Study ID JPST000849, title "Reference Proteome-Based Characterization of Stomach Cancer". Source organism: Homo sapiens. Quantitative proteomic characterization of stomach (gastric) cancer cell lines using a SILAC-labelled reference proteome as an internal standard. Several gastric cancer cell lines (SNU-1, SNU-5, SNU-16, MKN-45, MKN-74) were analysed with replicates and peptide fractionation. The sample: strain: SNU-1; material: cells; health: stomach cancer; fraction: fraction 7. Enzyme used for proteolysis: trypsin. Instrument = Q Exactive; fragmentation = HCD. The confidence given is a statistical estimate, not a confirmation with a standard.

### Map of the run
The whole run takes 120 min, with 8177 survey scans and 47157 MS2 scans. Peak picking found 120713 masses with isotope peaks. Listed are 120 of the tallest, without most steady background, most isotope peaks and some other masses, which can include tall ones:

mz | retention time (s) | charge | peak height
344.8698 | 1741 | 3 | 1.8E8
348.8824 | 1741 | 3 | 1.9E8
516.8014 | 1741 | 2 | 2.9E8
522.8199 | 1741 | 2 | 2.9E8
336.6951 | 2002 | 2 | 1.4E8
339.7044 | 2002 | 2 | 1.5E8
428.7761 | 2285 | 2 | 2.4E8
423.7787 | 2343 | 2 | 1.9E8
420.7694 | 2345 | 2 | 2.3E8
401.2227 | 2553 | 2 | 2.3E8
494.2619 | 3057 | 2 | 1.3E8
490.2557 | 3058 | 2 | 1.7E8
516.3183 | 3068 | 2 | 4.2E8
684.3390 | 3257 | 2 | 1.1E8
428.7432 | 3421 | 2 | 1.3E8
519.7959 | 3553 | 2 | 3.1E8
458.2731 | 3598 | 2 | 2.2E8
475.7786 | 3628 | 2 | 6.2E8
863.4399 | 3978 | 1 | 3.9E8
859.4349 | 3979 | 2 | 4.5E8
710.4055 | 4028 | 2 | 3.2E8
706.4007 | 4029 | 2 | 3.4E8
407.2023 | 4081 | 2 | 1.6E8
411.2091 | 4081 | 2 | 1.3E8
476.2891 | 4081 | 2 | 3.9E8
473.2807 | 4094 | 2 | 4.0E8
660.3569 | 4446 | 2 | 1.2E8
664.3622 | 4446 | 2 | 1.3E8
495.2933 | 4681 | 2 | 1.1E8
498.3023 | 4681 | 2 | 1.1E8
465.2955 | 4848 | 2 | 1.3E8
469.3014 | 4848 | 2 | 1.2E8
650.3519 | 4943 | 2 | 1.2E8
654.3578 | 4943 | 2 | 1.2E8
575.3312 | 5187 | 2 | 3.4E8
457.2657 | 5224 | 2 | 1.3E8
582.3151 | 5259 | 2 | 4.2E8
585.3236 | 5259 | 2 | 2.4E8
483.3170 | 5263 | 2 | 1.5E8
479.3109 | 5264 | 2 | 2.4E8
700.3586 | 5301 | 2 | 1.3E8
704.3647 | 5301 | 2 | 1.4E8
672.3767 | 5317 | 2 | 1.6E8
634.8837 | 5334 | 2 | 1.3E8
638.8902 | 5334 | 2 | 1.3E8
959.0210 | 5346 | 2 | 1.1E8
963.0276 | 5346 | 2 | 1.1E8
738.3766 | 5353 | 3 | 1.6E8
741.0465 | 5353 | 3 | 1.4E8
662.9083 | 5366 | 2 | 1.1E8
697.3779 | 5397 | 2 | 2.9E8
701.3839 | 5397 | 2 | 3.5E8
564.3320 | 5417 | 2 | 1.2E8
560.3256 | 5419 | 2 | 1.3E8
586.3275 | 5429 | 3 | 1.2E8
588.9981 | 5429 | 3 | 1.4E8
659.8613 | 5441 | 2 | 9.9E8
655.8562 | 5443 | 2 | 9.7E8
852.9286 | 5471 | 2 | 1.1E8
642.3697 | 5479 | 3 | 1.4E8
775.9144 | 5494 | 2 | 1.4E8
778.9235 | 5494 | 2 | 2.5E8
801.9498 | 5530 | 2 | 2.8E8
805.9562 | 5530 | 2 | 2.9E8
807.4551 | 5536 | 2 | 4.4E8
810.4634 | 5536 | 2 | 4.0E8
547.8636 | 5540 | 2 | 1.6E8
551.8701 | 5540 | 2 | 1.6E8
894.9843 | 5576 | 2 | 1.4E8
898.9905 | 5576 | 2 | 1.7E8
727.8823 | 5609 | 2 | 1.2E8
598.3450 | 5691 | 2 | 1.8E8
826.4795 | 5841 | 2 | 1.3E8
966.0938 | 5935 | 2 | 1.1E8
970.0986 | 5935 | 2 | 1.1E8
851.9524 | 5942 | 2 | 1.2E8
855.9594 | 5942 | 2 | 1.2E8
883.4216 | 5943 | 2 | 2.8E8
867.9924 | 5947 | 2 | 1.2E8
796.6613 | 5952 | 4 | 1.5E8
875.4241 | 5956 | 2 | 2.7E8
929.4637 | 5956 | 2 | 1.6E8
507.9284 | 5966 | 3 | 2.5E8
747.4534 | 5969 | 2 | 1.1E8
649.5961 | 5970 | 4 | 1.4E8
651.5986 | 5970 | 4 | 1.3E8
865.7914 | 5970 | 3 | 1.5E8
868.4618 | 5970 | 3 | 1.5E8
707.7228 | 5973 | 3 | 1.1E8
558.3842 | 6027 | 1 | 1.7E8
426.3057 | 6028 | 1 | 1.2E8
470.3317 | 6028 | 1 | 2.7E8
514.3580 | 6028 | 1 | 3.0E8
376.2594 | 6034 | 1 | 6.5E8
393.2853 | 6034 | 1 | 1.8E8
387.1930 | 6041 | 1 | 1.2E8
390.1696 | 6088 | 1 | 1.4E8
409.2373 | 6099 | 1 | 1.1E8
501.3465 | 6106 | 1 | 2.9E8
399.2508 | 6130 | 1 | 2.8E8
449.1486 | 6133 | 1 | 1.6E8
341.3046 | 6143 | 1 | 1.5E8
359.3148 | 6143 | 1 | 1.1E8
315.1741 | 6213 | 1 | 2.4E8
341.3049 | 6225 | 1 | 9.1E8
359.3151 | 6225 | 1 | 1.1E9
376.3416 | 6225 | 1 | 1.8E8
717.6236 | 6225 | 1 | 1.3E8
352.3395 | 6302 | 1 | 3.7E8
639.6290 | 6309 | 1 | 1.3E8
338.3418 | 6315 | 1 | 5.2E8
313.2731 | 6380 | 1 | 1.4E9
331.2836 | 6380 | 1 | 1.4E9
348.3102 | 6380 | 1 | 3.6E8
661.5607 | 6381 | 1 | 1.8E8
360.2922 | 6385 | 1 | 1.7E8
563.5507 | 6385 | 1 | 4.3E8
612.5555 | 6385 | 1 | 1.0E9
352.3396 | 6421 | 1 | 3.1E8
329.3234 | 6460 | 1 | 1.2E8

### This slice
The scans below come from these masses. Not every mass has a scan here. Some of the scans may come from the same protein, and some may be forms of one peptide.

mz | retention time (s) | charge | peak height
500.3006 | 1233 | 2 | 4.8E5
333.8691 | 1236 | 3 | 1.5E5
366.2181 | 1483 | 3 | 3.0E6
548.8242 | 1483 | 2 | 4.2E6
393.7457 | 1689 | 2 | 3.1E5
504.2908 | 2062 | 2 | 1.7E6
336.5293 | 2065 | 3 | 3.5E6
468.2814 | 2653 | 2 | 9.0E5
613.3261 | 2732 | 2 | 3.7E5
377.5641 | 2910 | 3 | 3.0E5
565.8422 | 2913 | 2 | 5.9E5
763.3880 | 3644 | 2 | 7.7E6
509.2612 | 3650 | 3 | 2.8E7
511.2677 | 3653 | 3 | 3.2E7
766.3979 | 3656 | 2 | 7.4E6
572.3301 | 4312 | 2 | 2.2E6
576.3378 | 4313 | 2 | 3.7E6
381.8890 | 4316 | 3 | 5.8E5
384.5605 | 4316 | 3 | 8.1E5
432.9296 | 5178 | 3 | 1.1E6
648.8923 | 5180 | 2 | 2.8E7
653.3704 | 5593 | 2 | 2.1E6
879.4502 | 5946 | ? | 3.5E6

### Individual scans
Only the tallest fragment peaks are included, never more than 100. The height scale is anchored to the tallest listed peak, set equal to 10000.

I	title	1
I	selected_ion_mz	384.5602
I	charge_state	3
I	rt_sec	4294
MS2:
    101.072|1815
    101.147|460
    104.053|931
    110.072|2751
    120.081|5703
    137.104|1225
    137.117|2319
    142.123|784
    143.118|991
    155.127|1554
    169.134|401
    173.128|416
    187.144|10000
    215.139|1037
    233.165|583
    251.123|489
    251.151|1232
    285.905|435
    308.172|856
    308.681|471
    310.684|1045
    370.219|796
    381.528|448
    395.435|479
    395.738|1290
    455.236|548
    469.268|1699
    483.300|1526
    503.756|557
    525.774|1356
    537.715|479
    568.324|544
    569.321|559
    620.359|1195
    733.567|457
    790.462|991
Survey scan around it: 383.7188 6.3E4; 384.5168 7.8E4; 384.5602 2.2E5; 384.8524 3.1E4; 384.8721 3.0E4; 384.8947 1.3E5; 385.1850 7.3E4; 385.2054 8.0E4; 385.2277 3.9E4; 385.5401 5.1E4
Peptide: TLFGLHLSQK[Label:13C(6)15N(2)] (99%)
Marked peaks:
  101.072 immonium Q
  110.072 immonium H
  120.081 immonium F
  137.117 y1-H2O
  155.127 y1
  187.144 a2
  215.139 b2
  251.151 internal-LH
  308.172 internal-GLH
  310.684 y5²⁺
  370.219 y3
  395.738 y7²⁺
  469.268 y8²⁺
  483.300 y4
  620.359 y5
  790.462 y7

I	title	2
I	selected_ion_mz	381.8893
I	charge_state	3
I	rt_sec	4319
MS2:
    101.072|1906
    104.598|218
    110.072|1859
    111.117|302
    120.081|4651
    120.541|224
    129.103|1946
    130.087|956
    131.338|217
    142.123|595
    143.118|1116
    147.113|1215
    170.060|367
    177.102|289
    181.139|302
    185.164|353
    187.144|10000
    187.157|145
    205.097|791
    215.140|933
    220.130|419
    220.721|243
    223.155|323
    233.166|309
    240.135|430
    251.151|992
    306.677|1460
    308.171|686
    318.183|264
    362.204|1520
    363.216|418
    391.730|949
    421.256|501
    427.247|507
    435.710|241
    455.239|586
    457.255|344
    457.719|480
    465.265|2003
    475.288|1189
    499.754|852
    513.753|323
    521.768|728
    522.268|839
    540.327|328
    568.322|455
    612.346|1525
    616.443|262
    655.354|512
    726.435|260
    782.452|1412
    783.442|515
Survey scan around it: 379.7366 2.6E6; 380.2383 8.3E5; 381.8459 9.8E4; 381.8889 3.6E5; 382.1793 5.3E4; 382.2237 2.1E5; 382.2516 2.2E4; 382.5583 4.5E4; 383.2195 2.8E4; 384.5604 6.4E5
Relative to scan 1, this peptide measures about 8.01 Da lighter. The peaks in common include that scan's b2. Moved by the same mass, divided by the ion's charge: that scan's y1 to 147.113, y4 to 475.288, y5 to 612.346, y5²⁺ to 306.677, y8²⁺ to 465.265.
Peptide: TLFGLHLSQK (99%)
Marked peaks:
  101.072 immonium Q
  110.072 immonium H
  120.081 immonium F
  129.103 y1-H2O
  130.087 y1-NH3
  147.113 y1
  177.102 internal-FG-CO
  187.144 a2
  205.097 internal-FG
  215.140 b2
  223.155 internal-LH-CO
  251.151 internal-LH
  306.677 y5²⁺
  308.171 internal-GLH
  318.183 internal-LFG
  362.204 b3
  363.216 y6²⁺
  391.730 b7²⁺
  421.256 internal-GLHL
  455.239 internal-FGLH
  465.265 y8²⁺
  475.288 y4
  612.346 y5
  782.452 b7

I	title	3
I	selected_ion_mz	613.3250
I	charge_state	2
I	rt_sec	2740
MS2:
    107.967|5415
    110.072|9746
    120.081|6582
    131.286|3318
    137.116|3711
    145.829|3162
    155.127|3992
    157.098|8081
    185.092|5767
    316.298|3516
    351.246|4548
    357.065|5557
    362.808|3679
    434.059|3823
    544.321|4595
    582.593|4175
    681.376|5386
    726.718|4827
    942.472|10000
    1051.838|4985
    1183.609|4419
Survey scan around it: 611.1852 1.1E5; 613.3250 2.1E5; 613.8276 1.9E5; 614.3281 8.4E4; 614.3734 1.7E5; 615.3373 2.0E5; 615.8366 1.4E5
Peptide: SPVFNHSLYR[Label:13C(6)] (60%)
Marked peaks:
  110.072 immonium H
  120.081 immonium F
  157.098 a2
  185.092 b2
  544.321 y4
  681.376 y5
  942.472 y7

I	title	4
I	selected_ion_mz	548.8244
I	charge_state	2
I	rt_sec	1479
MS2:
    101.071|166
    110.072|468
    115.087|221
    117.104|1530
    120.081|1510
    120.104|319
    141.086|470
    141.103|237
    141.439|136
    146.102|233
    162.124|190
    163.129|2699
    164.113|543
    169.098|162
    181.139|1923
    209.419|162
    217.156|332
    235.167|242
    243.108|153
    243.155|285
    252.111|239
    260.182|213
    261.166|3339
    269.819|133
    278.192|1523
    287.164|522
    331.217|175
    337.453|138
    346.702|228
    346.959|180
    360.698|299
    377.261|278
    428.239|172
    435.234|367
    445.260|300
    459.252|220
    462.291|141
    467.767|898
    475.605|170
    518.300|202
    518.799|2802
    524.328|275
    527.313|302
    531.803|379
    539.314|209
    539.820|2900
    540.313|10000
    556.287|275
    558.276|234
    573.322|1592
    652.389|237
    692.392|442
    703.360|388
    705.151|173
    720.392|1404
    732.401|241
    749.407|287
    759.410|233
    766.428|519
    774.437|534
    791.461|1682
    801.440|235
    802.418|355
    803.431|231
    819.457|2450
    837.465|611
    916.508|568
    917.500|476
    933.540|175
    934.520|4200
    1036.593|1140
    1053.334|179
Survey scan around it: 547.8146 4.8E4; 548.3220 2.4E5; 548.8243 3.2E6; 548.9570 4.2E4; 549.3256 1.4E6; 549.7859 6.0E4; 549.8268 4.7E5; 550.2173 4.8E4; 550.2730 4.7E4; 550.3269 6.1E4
Peptide: R[Label:13C(6)]PANQFVPR[Label:13C(6)] (99%)
Marked peaks:
  101.071 immonium Q
  120.081 immonium F
  141.103 internal-PA-CO
  163.129 y1-H2O
  164.113 y1-NH3
  169.098 internal-PA
  181.139 y1
  243.108 internal-NQ
  243.155 b2-NH3
  260.182 b2
  261.166 y2-NH3
  278.192 y2
  287.164 b5²⁺
  331.217 b3
  360.698 b6²⁺
  377.261 y3
  428.239 b4-NH3
  445.260 b4
  459.252 y8-NH3²⁺
  467.767 y8²⁺
  524.328 y4
  539.820 precursor-H2O²⁺
  540.313 precursor-NH3²⁺
  556.287 b5-NH3
  573.322 b5
  652.389 y5
  692.392 a6
  703.360 b6-NH3
  720.392 b6
  749.407 y6-NH3
  766.428 y6
  791.461 a7
  801.440 b7-H2O
  802.418 b7-NH3
  819.457 b7
  837.465 y7
  916.508 b8
  917.500 y8-NH3
  934.520 y8

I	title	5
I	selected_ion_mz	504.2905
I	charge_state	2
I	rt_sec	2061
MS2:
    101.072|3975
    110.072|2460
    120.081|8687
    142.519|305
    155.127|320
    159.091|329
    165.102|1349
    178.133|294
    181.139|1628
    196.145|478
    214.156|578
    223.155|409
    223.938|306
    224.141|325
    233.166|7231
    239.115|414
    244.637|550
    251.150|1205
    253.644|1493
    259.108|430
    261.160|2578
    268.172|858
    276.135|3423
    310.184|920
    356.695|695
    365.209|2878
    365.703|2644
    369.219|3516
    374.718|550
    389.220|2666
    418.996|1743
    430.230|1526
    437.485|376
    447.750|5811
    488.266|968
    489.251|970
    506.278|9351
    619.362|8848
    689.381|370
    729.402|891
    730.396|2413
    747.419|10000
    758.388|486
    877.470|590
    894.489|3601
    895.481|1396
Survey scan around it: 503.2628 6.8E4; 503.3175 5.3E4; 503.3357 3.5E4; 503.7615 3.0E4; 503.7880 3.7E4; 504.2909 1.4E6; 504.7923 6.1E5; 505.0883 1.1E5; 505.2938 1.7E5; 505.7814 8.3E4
Peptide: IFQIHTSR[Label:13C(6)] (99%)
Marked peaks:
  101.072 immonium Q
  110.072 immonium H
  120.081 immonium F
  181.139 y1
  223.155 internal-IH-CO
  233.166 a2
  239.115 internal-HT
  244.637 y4-H2O²⁺
  251.150 internal-IH
  253.644 y4²⁺
  261.160 b2
  268.172 y2
  276.135 internal-FQ
  310.184 y5²⁺
  365.209 y6-H2O²⁺
  365.703 y6-NH3²⁺
  369.219 y3
  389.220 b3
  447.750 y7²⁺
  488.266 y4-H2O
  489.251 y4-NH3
  506.278 y4
  619.362 y5
  730.396 y6-NH3
  747.419 y6
  877.470 y7-NH3
  894.489 y7

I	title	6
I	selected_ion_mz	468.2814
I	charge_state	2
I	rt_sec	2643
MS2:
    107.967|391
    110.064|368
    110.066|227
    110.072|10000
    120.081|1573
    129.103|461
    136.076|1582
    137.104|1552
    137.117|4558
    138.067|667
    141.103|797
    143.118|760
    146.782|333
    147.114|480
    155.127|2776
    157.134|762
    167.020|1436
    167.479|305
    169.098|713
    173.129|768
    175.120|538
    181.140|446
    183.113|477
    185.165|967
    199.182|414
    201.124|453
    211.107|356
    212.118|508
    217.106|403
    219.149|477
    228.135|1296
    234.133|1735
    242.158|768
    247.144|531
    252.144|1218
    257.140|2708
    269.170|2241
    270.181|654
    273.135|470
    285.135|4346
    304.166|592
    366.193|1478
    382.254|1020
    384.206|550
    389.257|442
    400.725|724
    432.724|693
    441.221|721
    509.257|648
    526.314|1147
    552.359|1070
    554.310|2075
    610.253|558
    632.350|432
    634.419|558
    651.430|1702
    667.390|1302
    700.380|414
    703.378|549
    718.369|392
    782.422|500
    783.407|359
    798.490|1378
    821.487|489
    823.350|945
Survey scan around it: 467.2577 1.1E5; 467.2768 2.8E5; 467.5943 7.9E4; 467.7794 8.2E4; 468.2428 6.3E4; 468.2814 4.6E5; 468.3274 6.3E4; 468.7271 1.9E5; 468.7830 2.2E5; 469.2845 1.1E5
Peptide: HFVGILNK[Label:13C(6)15N(2)] (99%)
Marked peaks:
  110.072 immonium H
  120.081 immonium F
  137.117 y1-H2O
  155.127 y1
  219.149 internal-FV-CO
  228.135 internal-LN
  247.144 internal-FV
  252.144 y2-NH3
  257.140 a2
  269.170 y2
  270.181 internal-VGI
  285.135 b2
  304.166 internal-FVG
  366.193 b3-H2O
  382.254 y3
  384.206 b3
  441.221 b4
  526.314 a5
  552.359 y5
  554.310 b5
  651.430 y6
  667.390 b6
  798.490 y7

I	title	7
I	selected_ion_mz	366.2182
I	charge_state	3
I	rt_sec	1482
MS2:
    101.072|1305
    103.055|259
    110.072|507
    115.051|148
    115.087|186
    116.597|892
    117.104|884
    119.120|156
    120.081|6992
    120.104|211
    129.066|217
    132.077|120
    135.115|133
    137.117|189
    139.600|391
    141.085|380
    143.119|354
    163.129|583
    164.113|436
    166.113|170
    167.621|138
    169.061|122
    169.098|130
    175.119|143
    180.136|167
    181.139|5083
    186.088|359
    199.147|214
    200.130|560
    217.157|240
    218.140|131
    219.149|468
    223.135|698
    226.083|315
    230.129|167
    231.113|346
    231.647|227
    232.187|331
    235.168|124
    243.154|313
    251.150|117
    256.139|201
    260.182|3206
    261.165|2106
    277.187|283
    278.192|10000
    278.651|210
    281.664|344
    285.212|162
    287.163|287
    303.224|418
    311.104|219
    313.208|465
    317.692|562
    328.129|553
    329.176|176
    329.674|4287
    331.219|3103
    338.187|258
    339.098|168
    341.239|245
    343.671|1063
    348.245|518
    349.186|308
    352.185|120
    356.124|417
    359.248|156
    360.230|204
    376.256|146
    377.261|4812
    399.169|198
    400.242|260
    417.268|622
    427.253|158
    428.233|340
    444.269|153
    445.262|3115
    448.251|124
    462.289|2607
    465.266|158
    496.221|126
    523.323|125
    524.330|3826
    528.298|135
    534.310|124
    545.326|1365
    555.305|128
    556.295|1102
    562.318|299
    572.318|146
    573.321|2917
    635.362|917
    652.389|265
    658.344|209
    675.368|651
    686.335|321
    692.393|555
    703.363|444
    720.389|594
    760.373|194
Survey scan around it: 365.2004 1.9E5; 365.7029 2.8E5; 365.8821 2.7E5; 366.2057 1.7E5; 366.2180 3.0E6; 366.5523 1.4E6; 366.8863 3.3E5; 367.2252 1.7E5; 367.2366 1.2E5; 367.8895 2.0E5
Same neutral mass as scan 4, in a different charge state and at about the same time. Shared peaks include scan 4's b5, b5²⁺, b6, y1, y2, y3, y4 and y5.
Peptide: R[Label:13C(6)]PANQFVPR[Label:13C(6)] (99%)
Marked peaks:
  101.072 immonium Q
  120.081 immonium F
  139.600 y2²⁺
  163.129 y1-H2O
  164.113 y1-NH3
  166.113 b3²⁺
  169.098 internal-PA
  181.139 y1
  186.088 internal-AN
  223.135 b4²⁺
  232.187 a2
  243.154 b2-NH3
  260.182 b2
  261.165 y2-NH3
  278.192 y2
  278.651 b5-NH3²⁺
  287.163 b5²⁺
  303.224 a3
  313.208 b3-H2O
  331.219 b3
  352.185 b6-NH3²⁺
  359.248 y3-H2O
  360.230 y3-NH3
  377.261 y3
  417.268 a4
  427.253 b4-H2O
  428.233 b4-NH3
  445.262 b4
  524.330 y4
  545.326 a5
  555.305 b5-H2O
  556.295 b5-NH3
  573.321 b5
  635.362 y5-NH3
  652.389 y5
  692.393 a6
  703.363 b6-NH3
  720.389 b6

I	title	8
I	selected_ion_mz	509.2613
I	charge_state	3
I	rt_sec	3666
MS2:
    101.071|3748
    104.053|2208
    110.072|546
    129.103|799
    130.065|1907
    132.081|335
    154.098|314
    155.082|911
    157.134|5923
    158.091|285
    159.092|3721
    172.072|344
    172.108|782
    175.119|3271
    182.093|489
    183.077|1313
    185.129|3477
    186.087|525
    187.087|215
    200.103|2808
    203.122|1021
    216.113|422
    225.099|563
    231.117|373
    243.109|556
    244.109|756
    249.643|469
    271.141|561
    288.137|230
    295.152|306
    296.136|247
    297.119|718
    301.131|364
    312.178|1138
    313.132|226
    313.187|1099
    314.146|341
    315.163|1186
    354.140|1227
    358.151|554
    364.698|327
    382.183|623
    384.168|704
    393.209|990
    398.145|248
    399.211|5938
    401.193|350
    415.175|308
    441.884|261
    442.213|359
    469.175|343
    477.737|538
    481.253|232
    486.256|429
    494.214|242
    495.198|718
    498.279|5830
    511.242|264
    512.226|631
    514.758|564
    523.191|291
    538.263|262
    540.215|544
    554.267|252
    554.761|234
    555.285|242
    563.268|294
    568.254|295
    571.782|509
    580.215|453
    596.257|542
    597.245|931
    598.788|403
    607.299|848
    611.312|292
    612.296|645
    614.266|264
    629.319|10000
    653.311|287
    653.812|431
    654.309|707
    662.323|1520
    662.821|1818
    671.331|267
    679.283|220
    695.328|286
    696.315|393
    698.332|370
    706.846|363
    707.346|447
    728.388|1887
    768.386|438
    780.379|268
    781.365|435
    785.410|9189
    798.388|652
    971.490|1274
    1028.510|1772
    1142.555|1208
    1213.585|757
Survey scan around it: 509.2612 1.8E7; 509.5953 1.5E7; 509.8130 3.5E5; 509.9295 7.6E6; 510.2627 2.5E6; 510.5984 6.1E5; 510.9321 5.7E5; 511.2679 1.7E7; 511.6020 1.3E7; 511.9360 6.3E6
Peptide: LAQANGWGVMVSHR (99%)
Marked peaks:
  101.071 immonium Q
  104.053 immonium M
  110.072 immonium H
  157.134 a2
  158.091 y1-NH3
  159.092 immonium W
  172.072 internal-NG
  172.108 internal-AQ-CO
  175.119 y1
  185.129 b2
  186.087 internal-AN
  200.103 internal-AQ
  203.122 internal-VM-CO
  216.113 internal-GW-CO
  225.099 internal-SH
  231.117 internal-VM
  243.109 internal-ANG
  244.109 internal-GW
  249.643 y4²⁺
  271.141 internal-AQA
  288.137 internal-GVM
  295.152 y2-NH3
  301.131 internal-GWG
  312.178 y2
  313.187 b3
  314.146 internal-QAN
  315.163 y5²⁺
  358.151 internal-NGW
  364.698 y6²⁺
  382.183 y3-NH3
  393.209 y7²⁺
  399.211 y3
  415.175 internal-NGWG
  477.737 y8-NH3²⁺
  481.253 y4-NH3
  498.279 y4
  514.758 y9²⁺
  538.263 b6-NH3
  555.285 b6
  563.268 y10-NH3²⁺
  571.782 y10²⁺
  598.788 y11-NH3²⁺
  607.299 y11²⁺
  611.312 y5-H2O
  612.296 y5-NH3
  629.319 y5
  662.323 y12-H2O²⁺
  662.821 y12-NH3²⁺
  671.331 y12²⁺
  698.332 y13-NH3²⁺
  706.846 y13²⁺
  707.346 y13²⁺ 13C
  728.388 y6
  768.386 y7-NH3
  780.379 b8-H2O
  781.365 b8-NH3
  785.410 y7
  798.388 b8
  971.490 y8
  1142.555 y10
  1213.585 y11

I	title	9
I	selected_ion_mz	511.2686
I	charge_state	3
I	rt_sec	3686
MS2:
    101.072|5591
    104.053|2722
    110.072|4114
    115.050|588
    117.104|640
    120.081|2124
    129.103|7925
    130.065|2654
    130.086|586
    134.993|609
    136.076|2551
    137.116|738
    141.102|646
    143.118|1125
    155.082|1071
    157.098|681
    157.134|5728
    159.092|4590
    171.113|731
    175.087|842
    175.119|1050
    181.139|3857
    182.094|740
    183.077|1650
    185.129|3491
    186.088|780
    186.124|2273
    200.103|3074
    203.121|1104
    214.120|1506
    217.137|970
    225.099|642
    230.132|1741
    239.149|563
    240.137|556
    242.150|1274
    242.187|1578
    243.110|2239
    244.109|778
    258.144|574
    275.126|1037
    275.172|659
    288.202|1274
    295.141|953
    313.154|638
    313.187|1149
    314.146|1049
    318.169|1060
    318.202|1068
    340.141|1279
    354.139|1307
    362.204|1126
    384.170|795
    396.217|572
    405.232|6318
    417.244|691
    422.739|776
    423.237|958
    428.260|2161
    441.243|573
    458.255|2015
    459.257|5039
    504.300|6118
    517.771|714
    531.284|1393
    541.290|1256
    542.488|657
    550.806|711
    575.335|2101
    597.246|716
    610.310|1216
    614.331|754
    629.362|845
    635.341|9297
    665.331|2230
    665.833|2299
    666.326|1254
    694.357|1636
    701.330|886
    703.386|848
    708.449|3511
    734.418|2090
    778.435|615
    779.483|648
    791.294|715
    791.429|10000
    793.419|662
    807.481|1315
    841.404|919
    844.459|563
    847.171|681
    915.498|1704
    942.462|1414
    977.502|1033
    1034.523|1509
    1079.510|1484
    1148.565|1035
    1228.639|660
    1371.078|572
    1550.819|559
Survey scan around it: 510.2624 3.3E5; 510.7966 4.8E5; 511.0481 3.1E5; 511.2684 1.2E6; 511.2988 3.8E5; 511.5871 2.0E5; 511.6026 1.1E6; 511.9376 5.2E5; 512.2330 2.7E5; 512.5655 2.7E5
Compared with scan 8, this peptide measures about 6.02 Da heavier. Recurring here: that scan's b2 and b3. Moved by the same mass: that scan's y1 to 181.139, y2 to 318.202, y3 to 405.232, y4 to 504.300, y5 to 635.341.
Peptide: LAQANGWGVMVSHR[Label:13C(6)] (99%)
Marked peaks:
  101.072 immonium Q
  104.053 immonium M
  110.072 immonium H
  129.103 internal-GV-CO
  157.098 internal-GV
  157.134 a2
  159.092 immonium W
  181.139 y1
  185.129 b2
  186.088 internal-AN
  200.103 internal-AQ
  203.121 y3²⁺
  225.099 internal-SH
  243.110 internal-ANG
  244.109 internal-GW
  313.187 b3
  314.146 internal-QAN
  318.169 y5²⁺
  318.202 y2
  396.217 y7²⁺
  405.232 y3
  504.300 y4
  517.771 y9²⁺
  610.310 y11²⁺
  635.341 y5
  665.331 y12-H2O²⁺
  665.833 y12-NH3²⁺
  734.418 y6
  791.429 y7
  977.502 y8
  1034.523 y9
  1148.565 y10

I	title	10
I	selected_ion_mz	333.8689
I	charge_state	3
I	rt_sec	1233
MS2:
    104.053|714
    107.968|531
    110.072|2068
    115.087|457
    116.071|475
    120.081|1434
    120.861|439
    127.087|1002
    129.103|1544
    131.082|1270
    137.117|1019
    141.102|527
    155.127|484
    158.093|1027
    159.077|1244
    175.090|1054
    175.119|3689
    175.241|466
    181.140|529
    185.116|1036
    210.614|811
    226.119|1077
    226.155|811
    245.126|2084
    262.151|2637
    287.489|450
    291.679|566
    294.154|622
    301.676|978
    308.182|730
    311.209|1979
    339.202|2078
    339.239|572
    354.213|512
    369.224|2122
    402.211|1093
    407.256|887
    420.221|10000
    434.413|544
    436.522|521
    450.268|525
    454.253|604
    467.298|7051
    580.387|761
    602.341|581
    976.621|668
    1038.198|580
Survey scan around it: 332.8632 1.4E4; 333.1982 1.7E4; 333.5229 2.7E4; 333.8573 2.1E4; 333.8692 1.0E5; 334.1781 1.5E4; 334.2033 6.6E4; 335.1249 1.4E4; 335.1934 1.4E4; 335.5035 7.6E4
Peptide: KPAGLISASR (99%)
Marked peaks:
  131.082 internal-SA-CO
  158.093 y1-NH3
  159.077 internal-SA
  175.119 y1
  210.614 y4²⁺
  226.119 internal-PAG
  226.155 b2
  245.126 y2-NH3
  262.151 y2
  339.202 internal-PAGL
  354.213 b4
  402.211 y4-H2O
  420.221 y4
  450.268 b5-NH3
  467.298 b5
  580.387 b6

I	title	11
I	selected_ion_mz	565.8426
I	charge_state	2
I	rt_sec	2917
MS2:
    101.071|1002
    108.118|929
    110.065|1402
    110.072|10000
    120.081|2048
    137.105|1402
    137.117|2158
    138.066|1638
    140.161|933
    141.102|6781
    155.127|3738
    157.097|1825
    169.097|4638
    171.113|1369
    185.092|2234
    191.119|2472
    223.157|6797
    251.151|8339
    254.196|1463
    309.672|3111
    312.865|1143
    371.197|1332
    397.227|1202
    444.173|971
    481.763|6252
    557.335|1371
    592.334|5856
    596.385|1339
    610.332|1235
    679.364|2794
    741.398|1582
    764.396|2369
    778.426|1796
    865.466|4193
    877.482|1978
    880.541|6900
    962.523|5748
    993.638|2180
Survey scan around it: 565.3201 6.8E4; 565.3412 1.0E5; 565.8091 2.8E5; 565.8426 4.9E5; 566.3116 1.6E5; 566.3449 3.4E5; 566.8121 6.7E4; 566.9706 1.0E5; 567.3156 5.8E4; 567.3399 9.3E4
Peptide: HLANVTQLVK[Label:13C(6)15N(2)] (99%)
Marked peaks:
  101.071 immonium Q
  110.072 immonium H
  137.117 y1-H2O
  155.127 y1
  223.157 a2
  251.151 b2
  254.196 y2
  309.672 b6-H2O²⁺
  557.335 precursor-NH3²⁺
  596.385 y5
  764.396 b7
  877.482 b8
  880.541 y8
  993.638 y9

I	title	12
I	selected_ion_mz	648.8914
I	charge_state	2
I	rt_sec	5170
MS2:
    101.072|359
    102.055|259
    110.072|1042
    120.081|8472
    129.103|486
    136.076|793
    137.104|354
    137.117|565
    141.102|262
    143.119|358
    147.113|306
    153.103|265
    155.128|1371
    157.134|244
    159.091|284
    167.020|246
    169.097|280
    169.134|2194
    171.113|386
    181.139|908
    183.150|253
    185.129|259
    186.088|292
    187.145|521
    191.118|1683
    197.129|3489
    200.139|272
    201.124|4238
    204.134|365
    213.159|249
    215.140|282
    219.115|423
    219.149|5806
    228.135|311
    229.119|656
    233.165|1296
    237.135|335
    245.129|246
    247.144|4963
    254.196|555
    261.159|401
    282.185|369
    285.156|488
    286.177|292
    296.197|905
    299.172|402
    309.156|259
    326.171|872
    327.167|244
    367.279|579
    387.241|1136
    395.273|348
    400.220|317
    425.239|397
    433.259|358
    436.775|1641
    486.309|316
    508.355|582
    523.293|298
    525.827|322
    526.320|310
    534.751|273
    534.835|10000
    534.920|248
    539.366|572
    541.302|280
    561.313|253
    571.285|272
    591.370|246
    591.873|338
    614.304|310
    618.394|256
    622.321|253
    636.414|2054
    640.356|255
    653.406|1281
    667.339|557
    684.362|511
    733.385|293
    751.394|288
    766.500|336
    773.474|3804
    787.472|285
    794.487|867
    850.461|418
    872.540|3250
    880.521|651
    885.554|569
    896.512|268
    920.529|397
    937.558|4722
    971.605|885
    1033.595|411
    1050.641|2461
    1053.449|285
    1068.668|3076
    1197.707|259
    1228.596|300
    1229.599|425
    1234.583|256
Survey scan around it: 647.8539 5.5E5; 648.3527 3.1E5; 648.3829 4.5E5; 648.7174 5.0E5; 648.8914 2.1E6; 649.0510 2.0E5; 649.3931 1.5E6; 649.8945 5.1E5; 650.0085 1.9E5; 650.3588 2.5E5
Peptide: DIPVVHQLLTR[Label:13C(6)] (99%)
Marked peaks:
  101.072 immonium Q
  110.072 immonium H
  181.139 y1
  201.124 a2
  229.119 b2
  282.185 y2
  296.197 internal-PVV
  326.171 b3
  387.241 y6²⁺
  395.273 y3
  425.239 b4
  433.259 internal-PVVH
  436.775 y7²⁺
  486.309 y8²⁺
  508.355 y4
  525.827 y9-H2O²⁺
  526.320 y9-NH3²⁺
  534.835 y9²⁺
  561.313 internal-PVVHQ
  636.414 y5
  773.474 y6
  872.540 y7
  971.605 y8
  1068.668 y9

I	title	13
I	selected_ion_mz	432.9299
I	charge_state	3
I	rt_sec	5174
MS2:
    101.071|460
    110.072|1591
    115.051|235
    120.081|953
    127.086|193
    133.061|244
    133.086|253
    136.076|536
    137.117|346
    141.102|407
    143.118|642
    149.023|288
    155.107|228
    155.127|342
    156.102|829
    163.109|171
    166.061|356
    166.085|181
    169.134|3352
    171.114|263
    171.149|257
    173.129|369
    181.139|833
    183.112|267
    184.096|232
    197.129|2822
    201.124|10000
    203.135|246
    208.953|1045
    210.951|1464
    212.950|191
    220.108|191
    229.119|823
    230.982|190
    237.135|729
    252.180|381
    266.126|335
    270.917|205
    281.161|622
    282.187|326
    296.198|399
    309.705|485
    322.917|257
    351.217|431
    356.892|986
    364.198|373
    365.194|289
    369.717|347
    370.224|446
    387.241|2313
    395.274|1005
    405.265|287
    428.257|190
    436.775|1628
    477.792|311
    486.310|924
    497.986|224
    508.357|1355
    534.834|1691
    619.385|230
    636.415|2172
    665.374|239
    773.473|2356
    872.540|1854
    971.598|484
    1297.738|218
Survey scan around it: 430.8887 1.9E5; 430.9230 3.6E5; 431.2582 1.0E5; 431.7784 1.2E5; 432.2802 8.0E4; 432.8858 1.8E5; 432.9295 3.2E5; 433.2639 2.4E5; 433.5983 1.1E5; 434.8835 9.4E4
Same neutral mass as scan 12, at another charge and at about the same time. Recurring here: scan 12's y4, y5, y6, y6²⁺, y7, y7²⁺, y8²⁺ and y9²⁺.
Peptide: DIPVVHQLLTR[Label:13C(6)] (99%)
Marked peaks:
  101.071 immonium Q
  110.072 immonium H
  169.134 internal-PV-CO
  181.139 y1
  197.129 internal-PV
  201.124 a2
  229.119 b2
  237.135 internal-VH
  266.126 internal-HQ
  282.187 y2
  296.198 internal-PVV
  309.705 y5-H2O²⁺
  356.892 y9³⁺
  365.194 internal-VHQ
  387.241 y6²⁺
  395.274 y3
  428.257 y7-NH3²⁺
  436.775 y7²⁺
  477.792 y8-NH3²⁺
  486.310 y8²⁺
  508.357 y4
  534.834 y9²⁺
  619.385 y5-NH3
  636.415 y5
  773.473 y6
  872.540 y7

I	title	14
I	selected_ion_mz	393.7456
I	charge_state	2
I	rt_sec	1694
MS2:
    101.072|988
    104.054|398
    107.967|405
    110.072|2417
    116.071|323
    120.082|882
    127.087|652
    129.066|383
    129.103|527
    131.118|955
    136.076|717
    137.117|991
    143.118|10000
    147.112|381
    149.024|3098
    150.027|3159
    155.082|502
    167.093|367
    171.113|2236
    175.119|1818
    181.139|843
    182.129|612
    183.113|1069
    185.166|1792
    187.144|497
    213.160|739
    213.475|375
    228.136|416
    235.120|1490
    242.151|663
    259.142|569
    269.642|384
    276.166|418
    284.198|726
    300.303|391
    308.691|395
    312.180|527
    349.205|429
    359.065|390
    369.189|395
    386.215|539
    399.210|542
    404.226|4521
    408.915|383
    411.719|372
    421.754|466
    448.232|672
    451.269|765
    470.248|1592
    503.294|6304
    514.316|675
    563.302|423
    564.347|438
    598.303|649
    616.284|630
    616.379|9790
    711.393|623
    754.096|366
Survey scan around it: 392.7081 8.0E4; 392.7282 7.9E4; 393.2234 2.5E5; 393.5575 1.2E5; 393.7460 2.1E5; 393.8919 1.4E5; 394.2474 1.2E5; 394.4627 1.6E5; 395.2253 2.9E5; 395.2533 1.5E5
Peptide: GILVQTR (95%)
Marked peaks:
  101.072 immonium Q
  143.118 a2
  171.113 b2
  175.119 y1
  185.166 internal-LV-CO
  213.160 internal-LV
  228.136 internal-VQ
  259.142 y2-NH3
  276.166 y2
  284.198 b3
  308.691 y5²⁺
  386.215 y3-H2O
  404.226 y3
  503.294 y4
  616.379 y5

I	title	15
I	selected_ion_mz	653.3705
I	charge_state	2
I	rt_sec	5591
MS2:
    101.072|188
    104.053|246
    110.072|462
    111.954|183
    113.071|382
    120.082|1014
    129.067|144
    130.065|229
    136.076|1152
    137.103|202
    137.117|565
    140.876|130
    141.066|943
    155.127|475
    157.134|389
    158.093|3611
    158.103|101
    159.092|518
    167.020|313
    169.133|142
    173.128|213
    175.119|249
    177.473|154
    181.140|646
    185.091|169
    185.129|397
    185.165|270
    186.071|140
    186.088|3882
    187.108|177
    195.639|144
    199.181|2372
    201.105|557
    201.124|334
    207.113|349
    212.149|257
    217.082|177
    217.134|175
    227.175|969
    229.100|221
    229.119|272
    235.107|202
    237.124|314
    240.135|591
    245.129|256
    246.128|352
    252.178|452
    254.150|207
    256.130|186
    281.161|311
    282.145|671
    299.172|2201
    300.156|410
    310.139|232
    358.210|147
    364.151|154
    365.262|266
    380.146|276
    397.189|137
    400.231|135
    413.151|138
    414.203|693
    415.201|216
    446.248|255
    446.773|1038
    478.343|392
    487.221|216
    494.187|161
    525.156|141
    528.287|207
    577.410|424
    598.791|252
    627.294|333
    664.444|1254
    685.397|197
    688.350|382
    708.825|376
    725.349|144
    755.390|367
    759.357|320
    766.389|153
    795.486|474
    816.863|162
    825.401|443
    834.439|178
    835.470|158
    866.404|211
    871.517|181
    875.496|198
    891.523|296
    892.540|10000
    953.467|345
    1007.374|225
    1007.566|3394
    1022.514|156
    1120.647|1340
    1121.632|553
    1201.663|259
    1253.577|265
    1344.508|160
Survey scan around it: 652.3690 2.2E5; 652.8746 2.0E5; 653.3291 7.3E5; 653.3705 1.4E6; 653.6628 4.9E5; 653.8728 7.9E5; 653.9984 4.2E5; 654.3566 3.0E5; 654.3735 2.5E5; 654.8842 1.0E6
Peptide: NALDPMSVLLAR[Label:13C(6)] (99%)
Marked peaks:
  104.053 immonium M
  157.134 internal-AL-CO
  158.093 a2
  181.140 y1
  185.129 internal-AL
  186.088 b2
  187.108 internal-SV
  199.181 internal-LL-CO
  201.105 internal-PM-CO
  201.124 internal-LD-CO
  227.175 internal-LL
  229.100 internal-PM
  229.119 internal-LD
  252.178 y2
  281.161 b3-H2O
  282.145 b3-NH3
  299.172 b3
  300.156 internal-ALD
  365.262 y3
  414.203 b4
  415.201 internal-PMSV
  446.773 y8²⁺
  478.343 y4
  528.287 internal-PMSVL
  577.410 y5
  664.444 y6
  795.486 y7
  892.540 y8
  1007.566 y9
  1120.647 y10

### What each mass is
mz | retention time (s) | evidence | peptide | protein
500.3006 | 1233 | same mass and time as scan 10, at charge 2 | KPAGLISASR | H1-6
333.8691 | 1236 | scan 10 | KPAGLISASR | H1-6
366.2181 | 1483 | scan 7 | R[Label:13C(6)]PANQFVPR[Label:13C(6)] | CSNK2B
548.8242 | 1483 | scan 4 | R[Label:13C(6)]PANQFVPR[Label:13C(6)] | CSNK2B
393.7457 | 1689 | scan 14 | GILVQTR | H1-6
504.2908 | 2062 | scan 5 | IFQIHTSR[Label:13C(6)] | PSMC1
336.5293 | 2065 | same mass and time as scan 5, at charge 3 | IFQIHTSR[Label:13C(6)] | PSMC1
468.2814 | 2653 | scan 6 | HFVGILNK[Label:13C(6)15N(2)] | POLR1E
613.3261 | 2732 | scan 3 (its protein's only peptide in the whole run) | SPVFNHSLYR[Label:13C(6)] (uncertain) | MED15, if the peptide is right (rests on one peptide)
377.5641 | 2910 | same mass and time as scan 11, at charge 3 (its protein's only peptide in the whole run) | HLANVTQLVK[Label:13C(6)15N(2)] | TRIM27 (rests on one peptide)
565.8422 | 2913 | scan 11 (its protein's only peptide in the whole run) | HLANVTQLVK[Label:13C(6)15N(2)] | TRIM27 (rests on one peptide)
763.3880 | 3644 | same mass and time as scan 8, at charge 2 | LAQANGWGVMVSHR | ENO1
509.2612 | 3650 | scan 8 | LAQANGWGVMVSHR | ENO1
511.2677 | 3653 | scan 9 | LAQANGWGVMVSHR[Label:13C(6)] | ENO1
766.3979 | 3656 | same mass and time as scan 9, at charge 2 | LAQANGWGVMVSHR[Label:13C(6)] | ENO1
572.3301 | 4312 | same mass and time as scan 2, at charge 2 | TLFGLHLSQK | ATIC
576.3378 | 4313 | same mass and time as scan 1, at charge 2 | TLFGLHLSQK[Label:13C(6)15N(2)] | ATIC
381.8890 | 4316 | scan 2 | TLFGLHLSQK | ATIC
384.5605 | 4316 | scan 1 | TLFGLHLSQK[Label:13C(6)15N(2)] | ATIC
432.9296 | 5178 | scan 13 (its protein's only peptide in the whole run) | DIPVVHQLLTR[Label:13C(6)] | NMT1 (rests on one peptide)
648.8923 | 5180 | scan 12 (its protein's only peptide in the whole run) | DIPVVHQLLTR[Label:13C(6)] | NMT1 (rests on one peptide)
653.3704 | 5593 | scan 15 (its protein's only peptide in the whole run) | NALDPMSVLLAR[Label:13C(6)] | PRCP (rests on one peptide)
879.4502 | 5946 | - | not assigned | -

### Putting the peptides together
- Scans 10 and 14: 2 peptides of Histone H1t (H1-6, P22492). These scans cover residues 28-37 and 95-101 of its 207 residues.